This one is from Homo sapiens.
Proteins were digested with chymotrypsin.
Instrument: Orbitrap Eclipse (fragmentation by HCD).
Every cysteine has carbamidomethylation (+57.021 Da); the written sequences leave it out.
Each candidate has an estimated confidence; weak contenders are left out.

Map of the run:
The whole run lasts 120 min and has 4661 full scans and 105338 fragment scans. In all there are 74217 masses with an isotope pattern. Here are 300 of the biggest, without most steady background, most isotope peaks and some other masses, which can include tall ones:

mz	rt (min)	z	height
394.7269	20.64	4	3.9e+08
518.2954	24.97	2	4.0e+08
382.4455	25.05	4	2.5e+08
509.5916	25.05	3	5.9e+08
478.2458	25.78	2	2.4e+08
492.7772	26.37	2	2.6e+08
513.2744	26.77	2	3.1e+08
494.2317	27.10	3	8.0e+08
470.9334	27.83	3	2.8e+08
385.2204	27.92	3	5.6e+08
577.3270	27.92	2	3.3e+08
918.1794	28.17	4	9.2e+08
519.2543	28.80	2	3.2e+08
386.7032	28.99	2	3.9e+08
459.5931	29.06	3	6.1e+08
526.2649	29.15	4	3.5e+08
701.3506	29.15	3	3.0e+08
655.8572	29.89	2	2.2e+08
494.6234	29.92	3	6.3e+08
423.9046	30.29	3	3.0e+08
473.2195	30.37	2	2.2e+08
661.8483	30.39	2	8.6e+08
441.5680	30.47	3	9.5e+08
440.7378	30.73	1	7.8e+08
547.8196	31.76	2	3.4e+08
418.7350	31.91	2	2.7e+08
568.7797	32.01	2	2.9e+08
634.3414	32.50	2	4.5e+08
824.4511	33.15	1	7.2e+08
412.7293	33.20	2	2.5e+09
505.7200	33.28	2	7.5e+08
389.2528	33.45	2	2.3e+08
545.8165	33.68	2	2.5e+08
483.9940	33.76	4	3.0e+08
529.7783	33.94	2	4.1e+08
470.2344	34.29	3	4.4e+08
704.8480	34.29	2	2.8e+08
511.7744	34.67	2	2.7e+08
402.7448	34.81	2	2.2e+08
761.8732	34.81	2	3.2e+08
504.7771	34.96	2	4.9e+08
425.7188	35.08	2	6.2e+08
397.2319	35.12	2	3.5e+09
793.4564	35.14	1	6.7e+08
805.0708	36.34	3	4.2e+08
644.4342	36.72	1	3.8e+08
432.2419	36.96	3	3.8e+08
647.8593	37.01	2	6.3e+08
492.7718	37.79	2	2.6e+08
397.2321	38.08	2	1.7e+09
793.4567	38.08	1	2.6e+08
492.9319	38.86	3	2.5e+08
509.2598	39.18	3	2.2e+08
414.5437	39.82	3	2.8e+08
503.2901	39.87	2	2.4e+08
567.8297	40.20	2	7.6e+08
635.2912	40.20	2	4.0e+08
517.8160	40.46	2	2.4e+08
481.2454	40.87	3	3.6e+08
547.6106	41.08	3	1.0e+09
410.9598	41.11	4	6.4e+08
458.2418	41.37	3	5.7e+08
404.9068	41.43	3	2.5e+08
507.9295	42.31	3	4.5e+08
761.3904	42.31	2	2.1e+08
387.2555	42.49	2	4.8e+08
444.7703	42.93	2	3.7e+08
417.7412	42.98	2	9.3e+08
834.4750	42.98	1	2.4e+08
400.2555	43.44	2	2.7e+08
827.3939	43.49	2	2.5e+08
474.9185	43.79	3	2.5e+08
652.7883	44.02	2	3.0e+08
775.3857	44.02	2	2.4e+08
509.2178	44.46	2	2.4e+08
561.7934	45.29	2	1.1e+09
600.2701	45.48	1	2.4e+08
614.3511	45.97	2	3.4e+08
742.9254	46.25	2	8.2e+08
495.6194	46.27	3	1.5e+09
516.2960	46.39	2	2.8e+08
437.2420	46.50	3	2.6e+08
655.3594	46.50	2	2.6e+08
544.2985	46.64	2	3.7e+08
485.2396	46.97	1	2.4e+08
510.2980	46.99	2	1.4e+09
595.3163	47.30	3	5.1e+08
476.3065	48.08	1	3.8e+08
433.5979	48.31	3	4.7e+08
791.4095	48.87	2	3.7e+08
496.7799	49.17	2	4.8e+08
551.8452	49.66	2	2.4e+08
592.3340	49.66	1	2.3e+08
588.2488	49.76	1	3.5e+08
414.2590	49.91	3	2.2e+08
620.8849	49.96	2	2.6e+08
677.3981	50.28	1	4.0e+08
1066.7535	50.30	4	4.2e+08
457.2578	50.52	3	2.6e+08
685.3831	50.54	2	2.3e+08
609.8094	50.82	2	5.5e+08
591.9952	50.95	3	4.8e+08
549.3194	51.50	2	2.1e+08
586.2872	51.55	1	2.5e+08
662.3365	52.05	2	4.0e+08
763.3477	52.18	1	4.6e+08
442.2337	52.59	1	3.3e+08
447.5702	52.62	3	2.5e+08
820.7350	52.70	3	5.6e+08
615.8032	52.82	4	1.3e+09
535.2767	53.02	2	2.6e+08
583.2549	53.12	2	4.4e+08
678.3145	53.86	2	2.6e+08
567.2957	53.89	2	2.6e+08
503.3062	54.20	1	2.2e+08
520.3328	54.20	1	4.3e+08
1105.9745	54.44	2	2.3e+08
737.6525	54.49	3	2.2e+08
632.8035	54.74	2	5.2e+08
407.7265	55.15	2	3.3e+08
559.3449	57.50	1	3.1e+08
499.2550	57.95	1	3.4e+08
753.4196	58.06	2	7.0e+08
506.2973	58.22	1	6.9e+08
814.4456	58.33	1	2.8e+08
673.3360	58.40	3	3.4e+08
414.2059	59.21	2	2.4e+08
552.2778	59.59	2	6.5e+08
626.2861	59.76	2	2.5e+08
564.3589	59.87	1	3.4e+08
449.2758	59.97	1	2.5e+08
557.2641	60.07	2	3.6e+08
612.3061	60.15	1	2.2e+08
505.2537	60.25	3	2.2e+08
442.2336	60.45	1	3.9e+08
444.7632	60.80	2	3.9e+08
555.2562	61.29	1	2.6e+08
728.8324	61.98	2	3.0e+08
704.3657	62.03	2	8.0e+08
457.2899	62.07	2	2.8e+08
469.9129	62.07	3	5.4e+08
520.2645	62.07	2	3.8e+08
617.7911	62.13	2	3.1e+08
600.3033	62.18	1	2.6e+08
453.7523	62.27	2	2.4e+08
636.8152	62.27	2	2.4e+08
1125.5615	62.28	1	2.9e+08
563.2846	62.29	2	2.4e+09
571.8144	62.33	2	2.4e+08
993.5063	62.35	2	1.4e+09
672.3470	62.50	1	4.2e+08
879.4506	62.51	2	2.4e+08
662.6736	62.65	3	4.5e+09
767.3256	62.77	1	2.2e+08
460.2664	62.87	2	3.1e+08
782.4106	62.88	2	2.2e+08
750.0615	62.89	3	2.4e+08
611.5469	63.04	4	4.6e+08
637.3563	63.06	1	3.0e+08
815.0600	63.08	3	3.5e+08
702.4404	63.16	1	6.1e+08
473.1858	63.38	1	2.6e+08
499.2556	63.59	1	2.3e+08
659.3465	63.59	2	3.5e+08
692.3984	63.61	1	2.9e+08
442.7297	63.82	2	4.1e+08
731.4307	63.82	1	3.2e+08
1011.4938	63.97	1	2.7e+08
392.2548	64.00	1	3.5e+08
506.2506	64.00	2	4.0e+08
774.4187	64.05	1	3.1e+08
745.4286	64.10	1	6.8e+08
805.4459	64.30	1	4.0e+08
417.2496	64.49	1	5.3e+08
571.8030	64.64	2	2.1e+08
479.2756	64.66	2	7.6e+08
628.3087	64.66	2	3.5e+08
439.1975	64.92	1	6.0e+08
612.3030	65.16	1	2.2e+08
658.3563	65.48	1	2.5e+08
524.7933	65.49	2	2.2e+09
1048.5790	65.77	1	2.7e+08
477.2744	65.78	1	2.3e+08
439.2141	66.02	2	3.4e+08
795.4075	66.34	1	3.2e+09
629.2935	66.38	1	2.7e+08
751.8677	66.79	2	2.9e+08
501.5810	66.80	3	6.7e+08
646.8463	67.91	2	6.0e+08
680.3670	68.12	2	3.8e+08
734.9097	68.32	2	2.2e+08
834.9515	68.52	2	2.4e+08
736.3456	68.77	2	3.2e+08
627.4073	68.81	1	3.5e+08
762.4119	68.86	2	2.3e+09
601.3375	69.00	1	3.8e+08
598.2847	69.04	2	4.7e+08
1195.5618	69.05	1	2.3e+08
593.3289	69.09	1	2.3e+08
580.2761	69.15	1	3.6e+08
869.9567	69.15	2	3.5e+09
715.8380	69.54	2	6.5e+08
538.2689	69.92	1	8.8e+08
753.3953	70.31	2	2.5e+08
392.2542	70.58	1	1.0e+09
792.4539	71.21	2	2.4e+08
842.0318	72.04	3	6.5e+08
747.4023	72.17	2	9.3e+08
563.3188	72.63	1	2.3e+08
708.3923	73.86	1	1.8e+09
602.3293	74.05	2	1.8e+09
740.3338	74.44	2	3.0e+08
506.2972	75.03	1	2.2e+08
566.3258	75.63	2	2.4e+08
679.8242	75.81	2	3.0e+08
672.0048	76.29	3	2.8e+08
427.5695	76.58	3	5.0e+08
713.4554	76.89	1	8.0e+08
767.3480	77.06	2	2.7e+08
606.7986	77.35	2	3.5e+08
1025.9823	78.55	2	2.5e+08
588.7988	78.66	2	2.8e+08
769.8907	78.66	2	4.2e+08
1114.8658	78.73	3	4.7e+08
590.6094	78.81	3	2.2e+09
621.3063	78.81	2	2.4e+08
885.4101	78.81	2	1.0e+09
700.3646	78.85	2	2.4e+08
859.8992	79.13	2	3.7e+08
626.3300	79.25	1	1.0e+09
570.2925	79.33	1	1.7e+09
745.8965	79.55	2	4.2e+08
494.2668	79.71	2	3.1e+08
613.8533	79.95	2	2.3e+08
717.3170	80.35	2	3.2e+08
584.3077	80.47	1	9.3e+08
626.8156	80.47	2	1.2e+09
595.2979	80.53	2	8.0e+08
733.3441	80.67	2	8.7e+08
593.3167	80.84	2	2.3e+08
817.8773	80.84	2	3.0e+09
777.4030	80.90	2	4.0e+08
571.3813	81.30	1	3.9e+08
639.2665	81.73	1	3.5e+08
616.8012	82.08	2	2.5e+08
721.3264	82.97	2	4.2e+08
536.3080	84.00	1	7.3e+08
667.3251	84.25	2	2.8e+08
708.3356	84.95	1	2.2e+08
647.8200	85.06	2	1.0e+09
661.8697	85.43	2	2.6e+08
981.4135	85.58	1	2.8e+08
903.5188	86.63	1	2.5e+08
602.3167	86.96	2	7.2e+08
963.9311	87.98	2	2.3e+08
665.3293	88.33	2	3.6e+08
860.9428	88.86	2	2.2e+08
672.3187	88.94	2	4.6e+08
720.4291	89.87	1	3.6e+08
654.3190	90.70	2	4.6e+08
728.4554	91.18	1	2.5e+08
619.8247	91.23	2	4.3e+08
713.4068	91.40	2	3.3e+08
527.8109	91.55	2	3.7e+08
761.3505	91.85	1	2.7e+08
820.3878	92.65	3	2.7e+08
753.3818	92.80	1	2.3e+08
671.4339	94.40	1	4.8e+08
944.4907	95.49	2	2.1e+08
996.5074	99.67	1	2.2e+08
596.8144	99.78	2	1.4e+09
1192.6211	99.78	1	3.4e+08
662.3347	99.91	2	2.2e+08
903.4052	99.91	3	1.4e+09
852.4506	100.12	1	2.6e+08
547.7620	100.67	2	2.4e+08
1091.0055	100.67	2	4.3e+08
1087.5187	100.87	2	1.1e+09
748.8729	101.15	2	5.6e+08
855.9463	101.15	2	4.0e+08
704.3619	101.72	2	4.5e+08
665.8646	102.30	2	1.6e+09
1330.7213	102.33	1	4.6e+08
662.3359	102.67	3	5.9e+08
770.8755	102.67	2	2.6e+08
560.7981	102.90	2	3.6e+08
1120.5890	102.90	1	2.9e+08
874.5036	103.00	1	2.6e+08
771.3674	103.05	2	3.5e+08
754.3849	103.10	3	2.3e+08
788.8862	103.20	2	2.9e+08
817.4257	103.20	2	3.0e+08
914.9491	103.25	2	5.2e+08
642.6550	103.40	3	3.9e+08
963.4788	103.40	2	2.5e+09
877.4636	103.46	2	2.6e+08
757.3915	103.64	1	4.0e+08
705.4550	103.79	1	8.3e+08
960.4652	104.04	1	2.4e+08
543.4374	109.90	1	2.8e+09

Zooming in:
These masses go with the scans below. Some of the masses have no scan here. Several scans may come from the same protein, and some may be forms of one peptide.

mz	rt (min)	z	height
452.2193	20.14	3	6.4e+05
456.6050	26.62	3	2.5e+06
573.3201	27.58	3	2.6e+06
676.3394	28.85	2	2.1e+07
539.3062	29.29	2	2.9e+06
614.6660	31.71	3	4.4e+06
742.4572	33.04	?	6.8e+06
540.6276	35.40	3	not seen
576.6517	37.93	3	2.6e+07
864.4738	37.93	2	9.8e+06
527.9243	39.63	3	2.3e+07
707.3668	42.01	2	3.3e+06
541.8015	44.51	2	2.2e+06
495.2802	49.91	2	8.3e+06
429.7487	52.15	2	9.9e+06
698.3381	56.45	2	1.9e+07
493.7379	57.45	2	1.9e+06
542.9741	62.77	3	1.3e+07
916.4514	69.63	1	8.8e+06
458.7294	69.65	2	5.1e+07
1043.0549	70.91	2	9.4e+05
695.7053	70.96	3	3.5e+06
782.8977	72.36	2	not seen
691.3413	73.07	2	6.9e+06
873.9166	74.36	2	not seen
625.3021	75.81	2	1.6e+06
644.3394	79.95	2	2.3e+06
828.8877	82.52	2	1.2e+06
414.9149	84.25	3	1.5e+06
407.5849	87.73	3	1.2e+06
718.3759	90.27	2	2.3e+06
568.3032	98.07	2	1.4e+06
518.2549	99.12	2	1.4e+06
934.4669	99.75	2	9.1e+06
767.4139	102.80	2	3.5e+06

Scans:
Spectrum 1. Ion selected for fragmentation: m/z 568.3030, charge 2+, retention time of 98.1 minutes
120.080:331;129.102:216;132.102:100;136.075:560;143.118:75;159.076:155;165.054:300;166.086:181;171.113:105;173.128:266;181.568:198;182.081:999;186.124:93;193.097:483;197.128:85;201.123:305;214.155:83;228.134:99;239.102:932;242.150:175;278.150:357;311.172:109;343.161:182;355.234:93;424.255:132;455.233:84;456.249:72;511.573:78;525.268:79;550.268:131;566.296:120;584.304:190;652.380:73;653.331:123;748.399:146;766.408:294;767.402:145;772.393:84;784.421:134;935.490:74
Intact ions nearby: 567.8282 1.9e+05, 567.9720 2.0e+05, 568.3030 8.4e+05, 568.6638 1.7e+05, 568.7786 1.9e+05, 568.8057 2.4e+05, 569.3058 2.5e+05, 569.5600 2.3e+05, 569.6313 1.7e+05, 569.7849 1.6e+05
Marked peaks: 182.081 [y1] | 239.102 [y2] | 242.150 [b2] | 355.234 [b3] | 584.304 [b5] | 784.421 [b7] | 566.296 [b5-H2O] | 766.408 [b7-H2O] | 214.155 [a2] | 143.118 [internal IG-CO] | 171.113 [internal IG] | 173.128 [internal LS-CO] | 201.123 [internal LS] | 228.134 [internal LN] | 343.161 [internal LND] | 136.075 [Y immonium]
ID: QLLNDLSIGY (confident, 99%)

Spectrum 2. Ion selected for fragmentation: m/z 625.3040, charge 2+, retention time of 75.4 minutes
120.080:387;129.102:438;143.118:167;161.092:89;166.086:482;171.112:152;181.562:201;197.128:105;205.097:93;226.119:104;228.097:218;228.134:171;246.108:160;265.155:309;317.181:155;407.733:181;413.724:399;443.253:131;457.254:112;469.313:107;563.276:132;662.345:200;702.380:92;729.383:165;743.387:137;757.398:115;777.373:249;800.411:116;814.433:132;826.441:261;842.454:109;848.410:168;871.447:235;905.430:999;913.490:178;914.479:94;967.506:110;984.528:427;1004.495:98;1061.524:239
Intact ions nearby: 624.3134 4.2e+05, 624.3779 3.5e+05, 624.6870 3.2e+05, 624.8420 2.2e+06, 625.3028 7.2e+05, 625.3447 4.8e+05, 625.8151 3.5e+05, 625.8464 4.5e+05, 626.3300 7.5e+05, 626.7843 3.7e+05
Marked peaks: 205.097 [y1] | 563.276 [y4] | 662.345 [y5] | 777.373 [y6] | 848.410 [y7] | 905.430 [y8] | 1004.495 [y9] | 1061.524 [y10] | 246.108 [b3] | 914.479 [b10] | 228.097 [b3-H2O] | 161.092 [a2]
ID: TSGVGADVARMW (confident, 99%)
Another precursor seems to contribute: INKINCVAAVF [z=2] - 166.086 [y1] | 228.134 [b2] | 265.155 [y2] | 469.313 [b4] | 743.387 [b6] | 842.454 [b7] | 913.490 [b8] | 984.528 [b9]

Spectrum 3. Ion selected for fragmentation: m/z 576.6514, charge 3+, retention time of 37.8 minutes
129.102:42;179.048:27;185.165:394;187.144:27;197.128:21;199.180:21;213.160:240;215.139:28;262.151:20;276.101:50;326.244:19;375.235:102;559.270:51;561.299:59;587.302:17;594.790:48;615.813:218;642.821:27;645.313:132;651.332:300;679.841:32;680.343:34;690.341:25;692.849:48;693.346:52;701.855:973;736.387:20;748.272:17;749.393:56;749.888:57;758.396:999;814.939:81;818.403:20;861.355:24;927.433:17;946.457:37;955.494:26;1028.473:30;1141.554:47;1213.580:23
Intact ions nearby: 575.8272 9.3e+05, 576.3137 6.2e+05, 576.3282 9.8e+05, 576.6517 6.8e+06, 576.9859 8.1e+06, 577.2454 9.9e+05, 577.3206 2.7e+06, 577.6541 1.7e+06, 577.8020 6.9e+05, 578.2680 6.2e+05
Marked peaks: 375.235 [y3] | 561.299 [y5] | 690.341 [y6] | 818.403 [y7] | 946.457 [y8] | 587.302 [y10^2] | 615.813 [y11^2] | 651.332 [y12^2] | 701.855 [y13^2] | 758.396 [y14^2] | 814.939 [y15^2] | 213.160 [b2] | 326.244 [b3] | 642.821 [y12-NH3^2] | 692.849 [y13-H2O^2] | 693.346 [y13-NH3^2] | 749.393 [y14-H2O^2] | 749.888 [y14-NH3^2] | 185.165 [a2] | 187.144 [internal IT-CO] | 197.128 [internal IT-H2O] | 215.139 [internal IT]
ID: VIITAGARQQEGESRL (confident, 99%)

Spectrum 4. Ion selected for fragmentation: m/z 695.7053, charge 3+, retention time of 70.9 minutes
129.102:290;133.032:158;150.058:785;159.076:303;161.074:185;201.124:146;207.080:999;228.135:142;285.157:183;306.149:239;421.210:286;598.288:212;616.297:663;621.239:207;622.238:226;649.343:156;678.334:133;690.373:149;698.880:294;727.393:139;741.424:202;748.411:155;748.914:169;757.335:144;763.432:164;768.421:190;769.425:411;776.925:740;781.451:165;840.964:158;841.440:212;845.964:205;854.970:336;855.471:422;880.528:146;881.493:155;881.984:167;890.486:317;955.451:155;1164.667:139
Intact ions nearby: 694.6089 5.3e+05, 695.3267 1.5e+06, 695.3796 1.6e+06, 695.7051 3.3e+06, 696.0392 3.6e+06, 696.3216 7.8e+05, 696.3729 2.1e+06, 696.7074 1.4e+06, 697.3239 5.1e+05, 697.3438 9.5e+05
Marked peaks: 150.058 [y1] | 207.080 [y2] | 306.149 [y3] | 616.297 [b5] | 421.210 [b7^2] | 955.451 [b8] | 649.343 [b11^2] | 698.880 [b12^2] | 748.411 [b13^2] | 776.925 [b14^2] | 854.970 [b16^2] | 890.486 [b17^2] | 840.964 [y17-H2O^2] | 841.440 [y17-NH3^2] | 598.288 [b5-H2O] | 690.373 [b12-NH3^2] | 768.421 [b14-NH3^2] | 845.964 [b16-H2O^2] | 881.493 [b17-H2O^2] | 881.984 [b17-NH3^2] | 201.124 [internal TV] | 228.135 [internal VGA] | 285.157 [internal GVGA] | 748.914 [b13^2 M+1] | 855.471 [b16^2 M+1]
ID: KEEQTPQNKITVVGVGAVGM (confident, 99%)

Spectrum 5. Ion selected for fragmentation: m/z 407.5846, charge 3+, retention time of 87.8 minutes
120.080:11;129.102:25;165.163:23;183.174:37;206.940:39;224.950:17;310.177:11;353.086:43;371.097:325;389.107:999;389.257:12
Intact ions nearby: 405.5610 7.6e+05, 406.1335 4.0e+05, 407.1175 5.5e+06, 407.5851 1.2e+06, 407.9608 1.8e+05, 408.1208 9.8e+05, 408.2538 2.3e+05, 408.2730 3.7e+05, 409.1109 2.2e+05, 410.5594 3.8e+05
Marked peaks: 310.177 [y2] | 389.257 [b3] | 120.080 [F immonium]
ID: KFIIPNVVKY (tentative, 60%); else other (tentative, 40%)

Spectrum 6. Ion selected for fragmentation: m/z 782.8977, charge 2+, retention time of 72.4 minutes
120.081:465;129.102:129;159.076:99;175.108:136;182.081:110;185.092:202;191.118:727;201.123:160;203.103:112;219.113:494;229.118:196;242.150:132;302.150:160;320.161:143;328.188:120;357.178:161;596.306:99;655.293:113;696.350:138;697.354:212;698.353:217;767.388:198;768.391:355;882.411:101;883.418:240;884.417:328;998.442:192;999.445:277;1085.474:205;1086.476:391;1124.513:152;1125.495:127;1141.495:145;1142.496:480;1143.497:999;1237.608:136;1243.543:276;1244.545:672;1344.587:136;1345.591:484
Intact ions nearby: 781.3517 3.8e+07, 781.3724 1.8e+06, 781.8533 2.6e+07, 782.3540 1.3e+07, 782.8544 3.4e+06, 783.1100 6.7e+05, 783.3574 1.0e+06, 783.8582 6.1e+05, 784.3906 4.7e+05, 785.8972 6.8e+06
Marked peaks: 182.081 [y1] | 1124.513 [y9] | 1237.608 [y10] | 229.118 [b2] | 328.188 [b3] | 201.123 [a2]
ID: DLVIIREQTEGEY (leaning, 65%); else other (doubtful, 35%)
Another precursor seems to contribute: AFTTGSDDATCRLF [z=2] - 219.113 [b2] | 320.161 [b3] | 696.350 [y5] | 767.388 [y6] | 882.411 [y7] | 1141.495 [y10]

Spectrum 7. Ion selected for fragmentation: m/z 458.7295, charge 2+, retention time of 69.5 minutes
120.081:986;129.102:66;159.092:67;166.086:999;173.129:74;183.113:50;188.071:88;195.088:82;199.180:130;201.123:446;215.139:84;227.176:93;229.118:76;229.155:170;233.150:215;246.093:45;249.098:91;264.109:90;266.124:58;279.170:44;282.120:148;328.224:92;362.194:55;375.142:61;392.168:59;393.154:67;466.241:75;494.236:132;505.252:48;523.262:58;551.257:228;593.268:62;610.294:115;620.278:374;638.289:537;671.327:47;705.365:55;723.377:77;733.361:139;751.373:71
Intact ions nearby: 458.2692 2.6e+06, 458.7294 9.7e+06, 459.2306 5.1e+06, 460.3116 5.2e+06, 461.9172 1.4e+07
Marked peaks: 166.086 [y1] | 279.170 [y2] | 229.118 [b2] | 494.236 [b4] | 551.257 [b5] | 638.289 [b6] | 751.373 [b7] | 620.278 [b6-H2O] | 733.361 [b7-H2O] | 201.123 [a2] | 466.241 [a4] | 523.262 [a5] | 610.294 [a6] | 723.377 [a7] | 195.088 [internal HG] | 264.109 [internal HGS-H2O] | 266.124 [internal QH] | 282.120 [internal HGS] | 120.081 [F immonium]
ID: DLQHGSLF (confident, 99%)

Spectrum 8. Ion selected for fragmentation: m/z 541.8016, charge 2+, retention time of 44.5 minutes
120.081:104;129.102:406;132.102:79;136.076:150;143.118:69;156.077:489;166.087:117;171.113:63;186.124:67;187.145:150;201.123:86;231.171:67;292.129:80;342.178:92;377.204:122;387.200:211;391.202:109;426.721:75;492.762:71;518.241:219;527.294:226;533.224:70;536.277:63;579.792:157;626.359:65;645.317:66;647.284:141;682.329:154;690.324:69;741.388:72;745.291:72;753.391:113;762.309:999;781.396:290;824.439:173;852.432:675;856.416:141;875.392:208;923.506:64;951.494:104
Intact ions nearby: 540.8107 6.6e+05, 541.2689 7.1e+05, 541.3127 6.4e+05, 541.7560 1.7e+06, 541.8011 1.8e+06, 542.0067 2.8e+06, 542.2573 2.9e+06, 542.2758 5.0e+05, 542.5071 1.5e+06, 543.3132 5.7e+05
Marked peaks: 132.102 [y1] | 231.171 [y2] | 682.329 [b7] | 781.396 [b8] | 391.202 [b8^2] | 852.432 [b9] | 426.721 [b9^2] | 951.494 [b10] | 824.439 [a9] | 923.506 [a10]
ID: AGRPQDGVAVL (fairly confident, 90%)

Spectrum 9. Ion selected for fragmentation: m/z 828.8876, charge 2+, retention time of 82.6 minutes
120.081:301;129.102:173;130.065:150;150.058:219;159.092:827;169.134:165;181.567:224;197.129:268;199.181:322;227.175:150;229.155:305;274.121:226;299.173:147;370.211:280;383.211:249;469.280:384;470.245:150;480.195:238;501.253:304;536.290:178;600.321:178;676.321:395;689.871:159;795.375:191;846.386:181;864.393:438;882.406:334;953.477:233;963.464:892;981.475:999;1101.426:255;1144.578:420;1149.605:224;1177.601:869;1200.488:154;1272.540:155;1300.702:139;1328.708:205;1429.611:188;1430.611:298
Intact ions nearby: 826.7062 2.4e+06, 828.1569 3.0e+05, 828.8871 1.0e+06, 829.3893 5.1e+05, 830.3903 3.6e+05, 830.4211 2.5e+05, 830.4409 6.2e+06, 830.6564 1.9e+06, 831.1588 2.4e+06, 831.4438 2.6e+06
Marked peaks: 150.058 [y1] | 480.195 [y4] | 676.321 [y6] | 536.290 [b5] | 795.375 [b8] | 882.406 [b9] | 981.475 [b10] | 1177.601 [b12] | 864.393 [b9-H2O] | 963.464 [b10-H2O] | 953.477 [a10] | 1149.605 [a12] | 169.134 [internal VP-CO] | 197.129 [internal VP] | 274.121 [internal WS] | 383.211 [internal PVW] | 470.245 [internal PVWS] | 159.092 [W immonium]
ID: VLGEHGDSSVPVWSGM (fairly confident, 90%)

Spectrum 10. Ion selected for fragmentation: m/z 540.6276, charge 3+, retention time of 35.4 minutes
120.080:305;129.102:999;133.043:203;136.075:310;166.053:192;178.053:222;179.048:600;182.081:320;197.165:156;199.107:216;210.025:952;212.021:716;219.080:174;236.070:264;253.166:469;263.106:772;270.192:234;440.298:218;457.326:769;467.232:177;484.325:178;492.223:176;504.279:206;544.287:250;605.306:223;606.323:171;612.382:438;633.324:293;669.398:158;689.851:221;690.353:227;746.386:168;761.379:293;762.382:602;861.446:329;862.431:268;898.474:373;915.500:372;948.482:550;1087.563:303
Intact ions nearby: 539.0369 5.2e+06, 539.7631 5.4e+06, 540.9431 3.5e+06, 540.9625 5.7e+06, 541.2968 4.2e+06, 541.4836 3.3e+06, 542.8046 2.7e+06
Marked peaks: 179.048 [y1] | 236.070 [y2] | 862.431 [y8] | 1087.563 [y10] | 544.287 [y10^2] | 689.851 [y13^2] | 746.386 [y14^2] | 120.080 [F immonium] | 133.043 [C(cam) immonium] | 690.353 [y13^2 M+1]
ID: KISGFPKNRVIGSGC (fairly confident, 85%); else other (doubtful, 15%)

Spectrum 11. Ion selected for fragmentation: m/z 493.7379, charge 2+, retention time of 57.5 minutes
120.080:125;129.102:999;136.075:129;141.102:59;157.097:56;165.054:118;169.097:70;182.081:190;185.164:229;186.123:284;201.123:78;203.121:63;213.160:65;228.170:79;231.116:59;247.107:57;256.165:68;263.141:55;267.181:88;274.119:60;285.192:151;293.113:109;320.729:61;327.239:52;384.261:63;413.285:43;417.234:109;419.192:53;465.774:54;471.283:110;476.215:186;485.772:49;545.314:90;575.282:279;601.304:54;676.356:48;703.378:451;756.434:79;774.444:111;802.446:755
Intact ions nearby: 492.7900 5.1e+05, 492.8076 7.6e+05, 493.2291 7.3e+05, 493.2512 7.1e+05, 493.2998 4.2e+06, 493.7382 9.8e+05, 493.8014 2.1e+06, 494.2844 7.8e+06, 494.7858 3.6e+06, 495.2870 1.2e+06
Marked peaks: 182.081 [y1] | 545.314 [b5] | 676.356 [b6] | 293.113 [y2-H2O] | 136.075 [Y immonium]
ID: KAMTLMEY (fairly confident, 85%); else other (doubtful, 15%)

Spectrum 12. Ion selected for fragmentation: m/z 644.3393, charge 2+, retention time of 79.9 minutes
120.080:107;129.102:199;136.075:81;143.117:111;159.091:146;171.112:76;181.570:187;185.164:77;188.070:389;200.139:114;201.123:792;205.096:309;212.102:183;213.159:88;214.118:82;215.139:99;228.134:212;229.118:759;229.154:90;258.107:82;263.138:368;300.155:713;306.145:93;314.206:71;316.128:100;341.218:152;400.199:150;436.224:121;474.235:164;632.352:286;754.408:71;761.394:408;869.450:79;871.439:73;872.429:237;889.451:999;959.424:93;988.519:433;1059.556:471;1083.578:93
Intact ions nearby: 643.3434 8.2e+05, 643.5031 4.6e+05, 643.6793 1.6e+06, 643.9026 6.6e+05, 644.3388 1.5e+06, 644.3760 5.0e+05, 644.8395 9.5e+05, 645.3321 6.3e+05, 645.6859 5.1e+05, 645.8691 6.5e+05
Marked peaks: 205.096 [y1] | 306.145 [y2] | 632.352 [y5] | 761.394 [y6] | 889.451 [y7] | 988.519 [y8] | 1059.556 [y9] | 229.118 [b2] | 300.155 [b3] | 869.450 [b8] | 1083.578 [b10] | 871.439 [y7-H2O] | 872.429 [y7-NH3] | 436.224 [y7-H2O^2] | 201.123 [a2] | 143.117 [internal AV-CO] | 171.112 [internal AV] | 200.139 [internal VQ-CO] | 215.139 [internal LT] | 228.134 [internal VQ] | 258.107 [internal QE] | 159.091 [W immonium]
ID: DIAVQEGRLTW (confident, 99%)

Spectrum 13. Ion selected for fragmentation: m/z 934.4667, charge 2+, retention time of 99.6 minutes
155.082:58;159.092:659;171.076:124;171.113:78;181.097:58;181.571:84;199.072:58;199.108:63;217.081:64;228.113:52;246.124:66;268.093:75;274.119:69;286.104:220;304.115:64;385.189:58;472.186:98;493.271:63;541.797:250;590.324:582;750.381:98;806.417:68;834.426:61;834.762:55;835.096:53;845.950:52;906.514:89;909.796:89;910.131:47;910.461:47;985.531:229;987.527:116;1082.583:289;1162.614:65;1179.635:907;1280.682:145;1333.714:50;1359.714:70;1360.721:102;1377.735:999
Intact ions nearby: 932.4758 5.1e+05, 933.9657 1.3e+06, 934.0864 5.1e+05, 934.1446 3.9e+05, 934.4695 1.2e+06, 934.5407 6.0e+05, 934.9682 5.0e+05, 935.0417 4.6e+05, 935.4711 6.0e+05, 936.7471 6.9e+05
Marked peaks: 985.531 [y9] | 493.271 [y9^2] | 1082.583 [y10] | 541.797 [y10^2] | 1179.635 [y11] | 590.324 [y11^2] | 1280.682 [y12] | 1377.735 [y13] | 217.081 [b2] | 304.115 [b3] | 1162.614 [y11-NH3] | 1359.714 [y13-H2O] | 1360.721 [y13-NH3] | 199.072 [b2-H2O] | 286.104 [b3-H2O] | 472.186 [b4-H2O] | 171.113 [internal PT-CO] | 181.097 [internal PT-H2O] | 199.108 [internal PT] | 246.124 [internal SW-CO] | 274.119 [internal SW] | 385.189 [internal WPT] | 159.092 [W immonium]
ID: DTSWPTPPPALREASEL with an M+1 precursor (fairly confident, 90%)

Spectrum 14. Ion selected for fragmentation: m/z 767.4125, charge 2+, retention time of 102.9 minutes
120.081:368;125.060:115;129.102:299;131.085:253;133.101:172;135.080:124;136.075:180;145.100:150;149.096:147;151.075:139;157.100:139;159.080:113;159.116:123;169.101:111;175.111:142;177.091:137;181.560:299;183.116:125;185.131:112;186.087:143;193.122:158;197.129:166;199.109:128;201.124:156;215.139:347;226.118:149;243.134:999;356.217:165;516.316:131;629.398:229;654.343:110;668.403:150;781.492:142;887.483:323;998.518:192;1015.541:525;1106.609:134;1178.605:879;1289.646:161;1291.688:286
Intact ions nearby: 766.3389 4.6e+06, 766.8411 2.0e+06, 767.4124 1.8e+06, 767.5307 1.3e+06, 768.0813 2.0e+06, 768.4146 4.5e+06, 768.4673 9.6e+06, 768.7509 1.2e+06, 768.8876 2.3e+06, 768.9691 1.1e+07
Marked peaks: 516.316 [y4] | 629.398 [y5] | 887.483 [y7] | 1015.541 [y8] | 1178.605 [y9] | 1291.688 [y10] | 243.134 [b2] | 356.217 [b3] | 1289.646 [b10] | 998.518 [y8-NH3] | 215.139 [a2] | 136.075 [Y immonium]
ID: LEIYQEEIRDLL (confident, 99%)

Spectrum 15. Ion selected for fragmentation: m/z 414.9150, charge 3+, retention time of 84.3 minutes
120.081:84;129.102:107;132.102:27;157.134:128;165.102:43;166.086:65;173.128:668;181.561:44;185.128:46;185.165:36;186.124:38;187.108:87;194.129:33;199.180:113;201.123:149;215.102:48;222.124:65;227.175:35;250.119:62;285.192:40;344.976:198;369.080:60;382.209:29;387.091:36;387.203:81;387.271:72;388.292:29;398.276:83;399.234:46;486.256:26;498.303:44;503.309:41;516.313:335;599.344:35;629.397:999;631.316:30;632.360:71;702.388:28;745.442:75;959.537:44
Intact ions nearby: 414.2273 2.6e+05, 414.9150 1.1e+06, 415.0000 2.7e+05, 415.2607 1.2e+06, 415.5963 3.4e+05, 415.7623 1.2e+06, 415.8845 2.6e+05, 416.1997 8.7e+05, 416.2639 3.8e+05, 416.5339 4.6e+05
Marked peaks: 388.292 [y3] | 632.360 [y5] | 745.442 [y6] | 959.537 [y8] | 185.128 [b2] | 129.102 [y1-H2O] | 157.134 [a2]
ID: ALVDVIEDKLK (leaning, 80%); else ALVDVLEDKLK (doubtful, 10%)

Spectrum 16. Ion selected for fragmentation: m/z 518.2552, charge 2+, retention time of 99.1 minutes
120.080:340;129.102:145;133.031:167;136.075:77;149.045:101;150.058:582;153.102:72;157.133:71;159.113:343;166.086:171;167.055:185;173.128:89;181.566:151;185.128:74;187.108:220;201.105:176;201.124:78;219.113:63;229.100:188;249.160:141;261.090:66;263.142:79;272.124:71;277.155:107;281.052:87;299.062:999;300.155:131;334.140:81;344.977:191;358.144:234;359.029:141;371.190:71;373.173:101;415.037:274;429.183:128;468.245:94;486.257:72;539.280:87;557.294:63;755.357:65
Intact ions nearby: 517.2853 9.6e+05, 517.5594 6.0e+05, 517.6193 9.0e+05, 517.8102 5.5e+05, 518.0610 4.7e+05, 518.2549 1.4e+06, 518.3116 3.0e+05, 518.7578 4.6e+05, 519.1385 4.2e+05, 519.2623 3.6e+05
Marked peaks: 150.058 [y1] | 263.142 [y2] | 187.108 [b2] | 373.173 [b4] | 486.257 [b5] | 557.294 [b6] | 468.245 [b5-H2O] | 539.280 [b6-H2O] | 755.357 [b8-H2O] | 159.113 [a2] | 300.155 [internal ADL] | 371.190 [internal ADLA]
ID: SVADLAESIM (confident, 99%)

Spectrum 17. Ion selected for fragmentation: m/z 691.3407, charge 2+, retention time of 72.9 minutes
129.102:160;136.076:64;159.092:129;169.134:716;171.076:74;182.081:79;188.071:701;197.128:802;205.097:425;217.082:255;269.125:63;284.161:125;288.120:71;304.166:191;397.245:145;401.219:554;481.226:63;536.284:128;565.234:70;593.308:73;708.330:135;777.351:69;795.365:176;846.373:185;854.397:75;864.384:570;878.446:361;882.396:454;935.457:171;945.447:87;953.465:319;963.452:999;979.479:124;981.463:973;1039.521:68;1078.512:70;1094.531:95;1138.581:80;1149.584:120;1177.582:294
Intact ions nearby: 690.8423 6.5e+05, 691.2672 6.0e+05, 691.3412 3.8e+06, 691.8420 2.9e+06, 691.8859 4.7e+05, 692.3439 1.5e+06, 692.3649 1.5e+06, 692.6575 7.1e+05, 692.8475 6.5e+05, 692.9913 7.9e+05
Relative to scan 9, this peptide measures about 275.09 Da lighter. Recurring here: scan 9's b5, b8, b9, b10 and b12. Shifted by that mass: that scan's y4 to 205.097 (y1 here), y6 to 401.219 (y3 here).
Marked peaks: 205.097 [y1] | 304.166 [y2] | 401.219 [y3] | 536.284 [b5] | 593.308 [b6] | 708.330 [b7] | 795.365 [b8] | 882.396 [b9] | 981.463 [b10] | 1078.512 [b11] | 1177.582 [b12] | 777.351 [b8-H2O] | 864.384 [b9-H2O] | 963.452 [b10-H2O] | 854.397 [a9] | 953.465 [a10] | 1149.584 [a12] | 169.134 [internal VP-CO] | 197.128 [internal VP] | 284.161 [internal SVP] | 159.092 [W immonium]
ID: VLGEHGDSSVPVW (confident, 98%)

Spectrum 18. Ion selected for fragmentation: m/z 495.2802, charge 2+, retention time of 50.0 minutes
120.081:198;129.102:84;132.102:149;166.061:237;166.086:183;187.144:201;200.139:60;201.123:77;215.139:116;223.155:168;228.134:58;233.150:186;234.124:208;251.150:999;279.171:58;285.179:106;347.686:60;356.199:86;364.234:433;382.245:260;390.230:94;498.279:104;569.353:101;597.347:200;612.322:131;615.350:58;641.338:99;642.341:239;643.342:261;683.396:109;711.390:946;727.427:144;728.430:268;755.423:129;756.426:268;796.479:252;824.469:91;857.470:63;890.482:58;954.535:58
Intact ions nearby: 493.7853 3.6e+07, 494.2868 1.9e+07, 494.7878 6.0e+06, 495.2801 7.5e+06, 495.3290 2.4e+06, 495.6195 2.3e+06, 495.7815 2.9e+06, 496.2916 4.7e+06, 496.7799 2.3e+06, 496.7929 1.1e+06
Marked peaks: 166.086 [y1] | 279.171 [y2] | 890.482 [y7] | 228.134 [b2] | 498.279 [b4] | 597.347 [b5] | 711.390 [b6] | 356.199 [b6^2] | 824.469 [b7] | 347.686 [b6-NH3^2] | 200.139 [a2] | 569.353 [a5] | 683.396 [a6] | 796.479 [a7] | 120.081 [F immonium]
ID: VQRNVNIF (confident, 99%)

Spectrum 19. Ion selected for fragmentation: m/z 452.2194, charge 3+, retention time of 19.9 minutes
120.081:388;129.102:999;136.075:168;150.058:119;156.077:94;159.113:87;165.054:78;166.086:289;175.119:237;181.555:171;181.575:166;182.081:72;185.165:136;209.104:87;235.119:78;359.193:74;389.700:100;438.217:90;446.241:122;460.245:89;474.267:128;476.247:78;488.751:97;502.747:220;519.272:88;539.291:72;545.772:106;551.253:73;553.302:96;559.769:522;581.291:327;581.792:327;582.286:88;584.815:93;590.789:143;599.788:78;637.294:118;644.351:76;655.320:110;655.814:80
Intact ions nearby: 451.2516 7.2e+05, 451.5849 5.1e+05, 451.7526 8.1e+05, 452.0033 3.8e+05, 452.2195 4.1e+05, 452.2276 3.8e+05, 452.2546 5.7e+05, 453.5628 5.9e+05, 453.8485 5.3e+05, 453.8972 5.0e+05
Marked peaks: 166.086 [y1] | 389.700 [b6^2] | 502.747 [b8^2] | 559.769 [b9^2] | 551.253 [b9-NH3^2] | 120.081 [F immonium]
ID: RHAPRCPENAF (confident, 99%)

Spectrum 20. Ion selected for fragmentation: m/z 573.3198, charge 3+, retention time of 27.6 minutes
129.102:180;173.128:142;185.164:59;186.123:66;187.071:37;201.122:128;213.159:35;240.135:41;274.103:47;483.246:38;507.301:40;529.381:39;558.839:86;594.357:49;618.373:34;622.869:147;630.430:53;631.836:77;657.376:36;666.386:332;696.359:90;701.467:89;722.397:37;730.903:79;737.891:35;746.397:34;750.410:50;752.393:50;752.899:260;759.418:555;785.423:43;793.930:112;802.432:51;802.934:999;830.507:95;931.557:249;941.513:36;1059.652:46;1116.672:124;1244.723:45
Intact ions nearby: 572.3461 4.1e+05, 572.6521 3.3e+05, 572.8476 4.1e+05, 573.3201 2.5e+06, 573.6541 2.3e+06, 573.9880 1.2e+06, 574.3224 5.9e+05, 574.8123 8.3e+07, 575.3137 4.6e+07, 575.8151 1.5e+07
Marked peaks: 529.381 [y4] | 630.430 [y5] | 701.467 [y6] | 830.507 [y7] | 931.557 [y8] | 1059.652 [y9] | 1116.672 [y10] | 558.839 [y10^2] | 594.357 [y11^2] | 1244.723 [y12] | 622.869 [y12^2] | 666.386 [y13^2] | 730.903 [y14^2] | 759.418 [y15^2] | 802.934 [y16^2] | 201.122 [b2] | 793.930 [b16^2] | 657.376 [y13-H2O^2] | 722.397 [y14-NH3^2] | 750.410 [y15-H2O^2] | 240.135 [b3-H2O] | 173.128 [a2] | 186.123 [internal GK] | 187.071 [internal GE] | 274.103 [internal SGE]
ID: ISGESGAGKTEATKRLL (confident, 99%)

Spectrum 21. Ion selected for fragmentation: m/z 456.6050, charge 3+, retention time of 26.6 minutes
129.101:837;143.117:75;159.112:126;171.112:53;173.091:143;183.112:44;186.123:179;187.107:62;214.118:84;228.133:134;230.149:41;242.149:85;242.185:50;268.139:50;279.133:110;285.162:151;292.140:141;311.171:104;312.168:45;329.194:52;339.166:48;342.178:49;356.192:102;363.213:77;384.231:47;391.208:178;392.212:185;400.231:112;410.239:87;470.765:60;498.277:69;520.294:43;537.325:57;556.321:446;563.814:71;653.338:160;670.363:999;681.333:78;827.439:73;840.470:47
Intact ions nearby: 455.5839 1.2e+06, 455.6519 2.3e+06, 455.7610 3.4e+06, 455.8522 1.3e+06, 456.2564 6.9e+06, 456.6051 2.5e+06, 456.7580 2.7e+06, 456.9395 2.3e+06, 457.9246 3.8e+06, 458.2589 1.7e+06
Marked peaks: 392.212 [y4] | 827.439 [y8] | 470.765 [y9^2] | 520.294 [y10^2] | 563.814 [y11^2] | 242.185 [b2]
ID: IKSVIGHLQTKGS (fairly confident, 90%)

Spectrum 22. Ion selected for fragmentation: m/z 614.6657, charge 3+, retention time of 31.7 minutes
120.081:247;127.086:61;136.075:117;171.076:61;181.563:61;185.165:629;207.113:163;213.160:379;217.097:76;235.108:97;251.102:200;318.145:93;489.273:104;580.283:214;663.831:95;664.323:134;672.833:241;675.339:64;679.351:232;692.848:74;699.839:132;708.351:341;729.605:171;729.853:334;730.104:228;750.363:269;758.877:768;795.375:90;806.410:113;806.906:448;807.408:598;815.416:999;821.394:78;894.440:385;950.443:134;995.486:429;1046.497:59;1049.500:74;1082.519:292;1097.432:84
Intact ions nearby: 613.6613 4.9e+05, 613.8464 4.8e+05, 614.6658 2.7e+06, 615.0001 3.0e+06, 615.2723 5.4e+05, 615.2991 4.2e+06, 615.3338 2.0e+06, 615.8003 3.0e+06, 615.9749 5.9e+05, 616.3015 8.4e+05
Against scan 3, the neutral mass is about 114.04 Da heavier. Shared peaks include scan 3's b2. Moved by the same mass, divided by the ion's charge: that scan's y3 to 489.273 (y4 here), y5 to 675.339 (y6 here), y11^2 to 672.833 (y12^2 here), y12^2 to 708.351 (y13^2 here), y13^2 to 758.877 (y14^2 here).
Marked peaks: 489.273 [y4] | 675.339 [y6] | 672.833 [y12^2] | 708.351 [y13^2] | 758.877 [y14^2] | 815.416 [y15^2] | 213.160 [b2] | 663.831 [y12-H2O^2] | 664.323 [y12-NH3^2] | 699.839 [y13-NH3^2] | 750.363 [y14-NH3^2] | 806.410 [y15-H2O^2] | 806.906 [y15-NH3^2] | 185.165 [a2] | 807.408 [y15-NH3^2 M+1]
ID: VIITAGARQQEGESRLN (fairly confident, 90%)

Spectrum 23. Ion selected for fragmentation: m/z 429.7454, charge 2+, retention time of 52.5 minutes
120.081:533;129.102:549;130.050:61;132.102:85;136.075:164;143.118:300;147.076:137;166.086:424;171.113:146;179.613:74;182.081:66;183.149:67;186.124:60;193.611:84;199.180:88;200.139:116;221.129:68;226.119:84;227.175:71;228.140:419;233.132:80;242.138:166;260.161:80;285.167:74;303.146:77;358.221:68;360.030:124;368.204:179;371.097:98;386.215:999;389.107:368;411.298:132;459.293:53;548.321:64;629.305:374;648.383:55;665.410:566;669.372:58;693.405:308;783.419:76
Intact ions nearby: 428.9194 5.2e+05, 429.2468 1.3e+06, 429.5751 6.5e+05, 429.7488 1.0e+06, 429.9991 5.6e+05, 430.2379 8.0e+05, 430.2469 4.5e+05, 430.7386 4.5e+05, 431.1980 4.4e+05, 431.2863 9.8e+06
Marked peaks: 166.086 [y1] | 285.167 [b2] | 386.215 [b3] | 242.138 [b4^2] | 693.405 [b6] | 368.204 [b3-H2O] | 233.132 [b4-H2O^2] | 358.221 [a3] | 665.410 [a6] | 120.081 [F immonium]
ID: RQTPPLF (fairly confident, 95%)

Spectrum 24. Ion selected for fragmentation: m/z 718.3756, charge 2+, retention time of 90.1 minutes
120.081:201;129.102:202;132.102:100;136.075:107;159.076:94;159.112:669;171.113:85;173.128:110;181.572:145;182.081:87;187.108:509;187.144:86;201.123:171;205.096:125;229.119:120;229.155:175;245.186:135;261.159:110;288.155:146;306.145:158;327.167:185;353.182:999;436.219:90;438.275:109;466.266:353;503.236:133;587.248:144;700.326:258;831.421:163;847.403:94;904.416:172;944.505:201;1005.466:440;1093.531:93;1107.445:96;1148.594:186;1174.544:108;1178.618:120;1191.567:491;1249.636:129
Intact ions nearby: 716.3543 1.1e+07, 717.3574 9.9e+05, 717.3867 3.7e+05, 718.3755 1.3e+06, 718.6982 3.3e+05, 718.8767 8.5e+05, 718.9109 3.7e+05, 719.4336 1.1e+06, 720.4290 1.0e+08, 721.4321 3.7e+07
Marked peaks: 132.102 [y1] | 245.186 [y2] | 831.421 [y7] | 944.505 [y8] | 1148.594 [y10] | 1249.636 [y11] | 187.108 [b2] | 288.155 [b3] | 1191.567 [b11] | 327.167 [b4-H2O] | 1174.544 [b11-NH3] | 159.112 [a2] | 306.145 [internal TGF] | 120.081 [F immonium]
ID: SVTGFLDKNNDLL (confident, 99%)

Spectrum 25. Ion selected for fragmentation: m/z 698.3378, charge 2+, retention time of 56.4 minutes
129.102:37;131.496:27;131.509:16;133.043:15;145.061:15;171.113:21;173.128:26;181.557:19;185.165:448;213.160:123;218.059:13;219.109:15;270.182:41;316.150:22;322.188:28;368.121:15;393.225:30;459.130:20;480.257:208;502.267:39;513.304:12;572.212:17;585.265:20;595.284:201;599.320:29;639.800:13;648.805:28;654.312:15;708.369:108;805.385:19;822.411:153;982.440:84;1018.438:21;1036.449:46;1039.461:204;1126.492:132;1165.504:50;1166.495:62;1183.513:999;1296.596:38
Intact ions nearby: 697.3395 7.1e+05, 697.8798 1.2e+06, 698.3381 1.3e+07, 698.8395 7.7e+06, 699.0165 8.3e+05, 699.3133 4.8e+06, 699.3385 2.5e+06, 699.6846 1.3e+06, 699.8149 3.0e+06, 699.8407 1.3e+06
Marked peaks: 322.188 [y2] | 393.225 [y3] | 480.257 [y4] | 595.284 [y5] | 708.369 [y6] | 822.411 [y7] | 982.440 [y8] | 1039.461 [y9] | 1126.492 [y10] | 1183.513 [y11] | 1296.596 [y12] | 648.805 [y12^2] | 213.160 [b2] | 270.182 [b3] | 805.385 [y7-NH3] | 1165.504 [y11-H2O] | 1166.495 [y11-NH3] | 639.800 [y12-H2O^2] | 185.165 [a2] | 145.061 [internal GS] | 171.113 [internal IG] | 218.059 [internal GC] | 316.150 [internal LDS] | 133.043 [C(cam) immonium]
ID: VIGSGCNLDSARF (confident, 99%)

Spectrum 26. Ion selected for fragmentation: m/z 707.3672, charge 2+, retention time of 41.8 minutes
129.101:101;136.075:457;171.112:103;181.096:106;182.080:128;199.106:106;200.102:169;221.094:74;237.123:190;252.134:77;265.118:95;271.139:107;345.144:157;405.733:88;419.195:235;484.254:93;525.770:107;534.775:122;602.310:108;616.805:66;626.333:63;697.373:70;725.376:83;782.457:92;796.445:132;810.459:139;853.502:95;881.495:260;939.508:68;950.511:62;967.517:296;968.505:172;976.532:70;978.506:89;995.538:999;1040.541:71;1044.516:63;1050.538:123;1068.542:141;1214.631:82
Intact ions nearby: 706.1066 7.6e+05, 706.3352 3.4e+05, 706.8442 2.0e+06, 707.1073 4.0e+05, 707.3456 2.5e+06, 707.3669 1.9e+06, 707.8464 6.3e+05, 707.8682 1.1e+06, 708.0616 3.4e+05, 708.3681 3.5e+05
Marked peaks: 221.094 [y2] | 419.195 [y4] | 1044.516 [y10] | 1214.631 [y12] | 200.102 [b2] | 271.139 [b3] | 697.373 [b7] | 810.459 [b8] | 405.733 [b8^2] | 881.495 [b9] | 995.538 [b10] | 978.506 [b10-NH3] | 782.457 [a8] | 853.502 [a9] | 171.112 [internal AV] | 181.096 [internal PT-H2O] | 199.106 [internal PT]
ID: AQAVGRNIANPTAM (confident, 99%)

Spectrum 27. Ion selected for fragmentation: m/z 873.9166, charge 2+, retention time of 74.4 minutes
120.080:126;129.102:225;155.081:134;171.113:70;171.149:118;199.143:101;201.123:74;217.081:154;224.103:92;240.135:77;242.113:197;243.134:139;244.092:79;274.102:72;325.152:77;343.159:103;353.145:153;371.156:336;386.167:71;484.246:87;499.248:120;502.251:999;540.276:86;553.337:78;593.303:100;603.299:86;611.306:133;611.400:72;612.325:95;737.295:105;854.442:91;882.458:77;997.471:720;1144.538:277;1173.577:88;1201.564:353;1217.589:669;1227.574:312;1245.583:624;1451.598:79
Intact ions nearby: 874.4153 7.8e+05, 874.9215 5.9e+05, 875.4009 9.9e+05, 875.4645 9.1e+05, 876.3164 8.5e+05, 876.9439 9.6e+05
Marked peaks: 502.251 [y5] | 603.299 [y6] | 997.471 [b11] | 1144.538 [b12] | 1245.583 [b13] | 243.134 [y2-H2O] | 484.246 [y5-H2O] | 1227.574 [b13-H2O] | 1217.589 [a13] | 155.081 [internal GP] | 217.081 [internal SE] | 224.103 [internal PGS-H2O] | 242.113 [internal PGS] | 274.102 [internal DGT] | 343.159 [internal TPGS] | 371.156 [internal PGSE] | 120.080 [F immonium]
ID: AGGPGRDGTIDFTPGSEL (tentative, 60%); else other (tentative, 40%)

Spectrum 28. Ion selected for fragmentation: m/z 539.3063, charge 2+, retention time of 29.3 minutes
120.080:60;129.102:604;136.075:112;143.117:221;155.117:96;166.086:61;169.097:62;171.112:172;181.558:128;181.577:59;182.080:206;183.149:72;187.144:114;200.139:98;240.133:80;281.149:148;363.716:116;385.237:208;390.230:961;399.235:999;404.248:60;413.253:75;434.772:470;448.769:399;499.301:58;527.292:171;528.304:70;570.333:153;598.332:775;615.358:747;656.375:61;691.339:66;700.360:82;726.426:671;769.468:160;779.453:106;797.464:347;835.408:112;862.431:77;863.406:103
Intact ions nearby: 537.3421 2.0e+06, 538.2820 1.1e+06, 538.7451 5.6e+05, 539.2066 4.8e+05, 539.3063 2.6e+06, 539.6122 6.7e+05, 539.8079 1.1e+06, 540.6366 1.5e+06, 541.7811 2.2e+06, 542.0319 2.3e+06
Marked peaks: 182.080 [y1] | 281.149 [y2] | 527.292 [b5] | 598.332 [b6] | 726.426 [b7] | 363.716 [b7^2] | 797.464 [b8] | 399.235 [b8^2] | 448.769 [b9^2] | 779.453 [b8-H2O] | 390.230 [b8-H2O^2] | 499.301 [a5] | 570.333 [a6] | 769.468 [a8] | 143.117 [internal AV-CO] | 171.112 [internal AV] | 200.139 [internal AK] | 136.075 [Y immonium]
ID: ARDALAKAVY (confident, 99%)

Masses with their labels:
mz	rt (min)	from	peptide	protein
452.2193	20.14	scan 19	RHAPRCPENAF	MYO1C
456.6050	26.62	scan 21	IKSVIGHLQTKGS	IDH3B
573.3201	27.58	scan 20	ISGESGAGKTEATKRLL	MYO1C
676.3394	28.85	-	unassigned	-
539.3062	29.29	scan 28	ARDALAKAVY	MYO1C
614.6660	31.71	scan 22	VIITAGARQQEGESRLN	LDHA
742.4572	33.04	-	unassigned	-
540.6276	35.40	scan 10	KISGFPKNRVIGSGC	LDHA (or a close relative)
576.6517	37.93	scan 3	VIITAGARQQEGESRL	LDHA
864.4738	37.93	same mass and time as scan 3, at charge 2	VIITAGARQQEGESRL	LDHA
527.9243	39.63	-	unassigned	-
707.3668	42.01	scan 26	AQAVGRNIANPTAM	IDH3B
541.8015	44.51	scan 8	AGRPQDGVAVL	MYO1C
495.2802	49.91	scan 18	VQRNVNIF	LDHA
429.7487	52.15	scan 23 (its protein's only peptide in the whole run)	RQTPPLF	METRN (rests on one peptide)
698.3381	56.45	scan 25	VIGSGCNLDSARF	LDHA (or a close relative)
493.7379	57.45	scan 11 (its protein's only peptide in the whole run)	KAMTLMEY	EPN1 (rests on one peptide)
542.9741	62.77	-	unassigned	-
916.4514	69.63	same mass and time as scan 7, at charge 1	DLQHGSLF	LDHA (or a close relative)
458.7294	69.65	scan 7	DLQHGSLF	LDHA (or a close relative)
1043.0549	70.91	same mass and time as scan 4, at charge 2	KEEQTPQNKITVVGVGAVGM	LDHA
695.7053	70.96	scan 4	KEEQTPQNKITVVGVGAVGM	LDHA
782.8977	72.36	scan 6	DLVIIREQTEGEY (uncertain)	IDH3B, if the peptide is right
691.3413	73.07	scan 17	VLGEHGDSSVPVW	LDHA
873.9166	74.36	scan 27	AGGPGRDGTIDFTPGSEL (uncertain)	MYO1C, if the peptide is right
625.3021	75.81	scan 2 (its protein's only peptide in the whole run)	TSGVGADVARMW	PRKD1 (rests on one peptide)
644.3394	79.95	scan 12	DIAVQEGRLTW	XPO7
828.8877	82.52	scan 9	VLGEHGDSSVPVWSGM	LDHA
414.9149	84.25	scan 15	ALVDVIEDKLK (I or L uncertain)	LDHA (or a close relative)
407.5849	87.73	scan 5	KFIIPNVVKY (uncertain)	LDHA, if the peptide is right
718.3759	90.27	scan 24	SVTGFLDKNNDLL	MYO1C
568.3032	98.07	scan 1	QLLNDLSIGY	XPO7
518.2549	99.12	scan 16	SVADLAESIM	LDHA
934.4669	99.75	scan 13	DTSWPTPPPALREASEL with an M+1 precursor	MYO1C
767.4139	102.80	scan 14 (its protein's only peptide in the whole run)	LEIYQEEIRDLL	KIF3B (or a close relative) (rests on one peptide)

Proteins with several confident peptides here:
- Scans 1 and 12: 2 peptides of Exportin-7 (XPO7, Q9UIA9). These scans cover residues 485-495 and 615-624 of its 1087 residues.
- Scans 3, 4, 7, 9, 10, 15, 16, 17, 18, 22 and 25: 11 peptides of L-lactate dehydrogenase A chain (LDHA, P00338). These scans cover residues 14-33, 49-59, 64-71, 92-108, 110-117, 149-170, 189-204 and 255-264 of its 332 residues. 4 of the peptides could also come from a close relative. Scan 5 may belong here too.
- Scans 8, 13, 19, 20, 24 and 28: 6 peptides of Unconventional myosin-Ic (MYO1C, O00159). These scans cover residues 138-154, 377-386, 554-566, 687-697, 797-807 and 830-846 of its 1063 residues. Scan 27 may belong here too.
- Scans 21 and 26: 2 peptides of Isocitrate dehydrogenase [NAD] subunit beta, mitochondrial (IDH3B, O43837). These scans cover residues 312-325 and 373-385 of its 385 residues. Scan 6 may belong here too.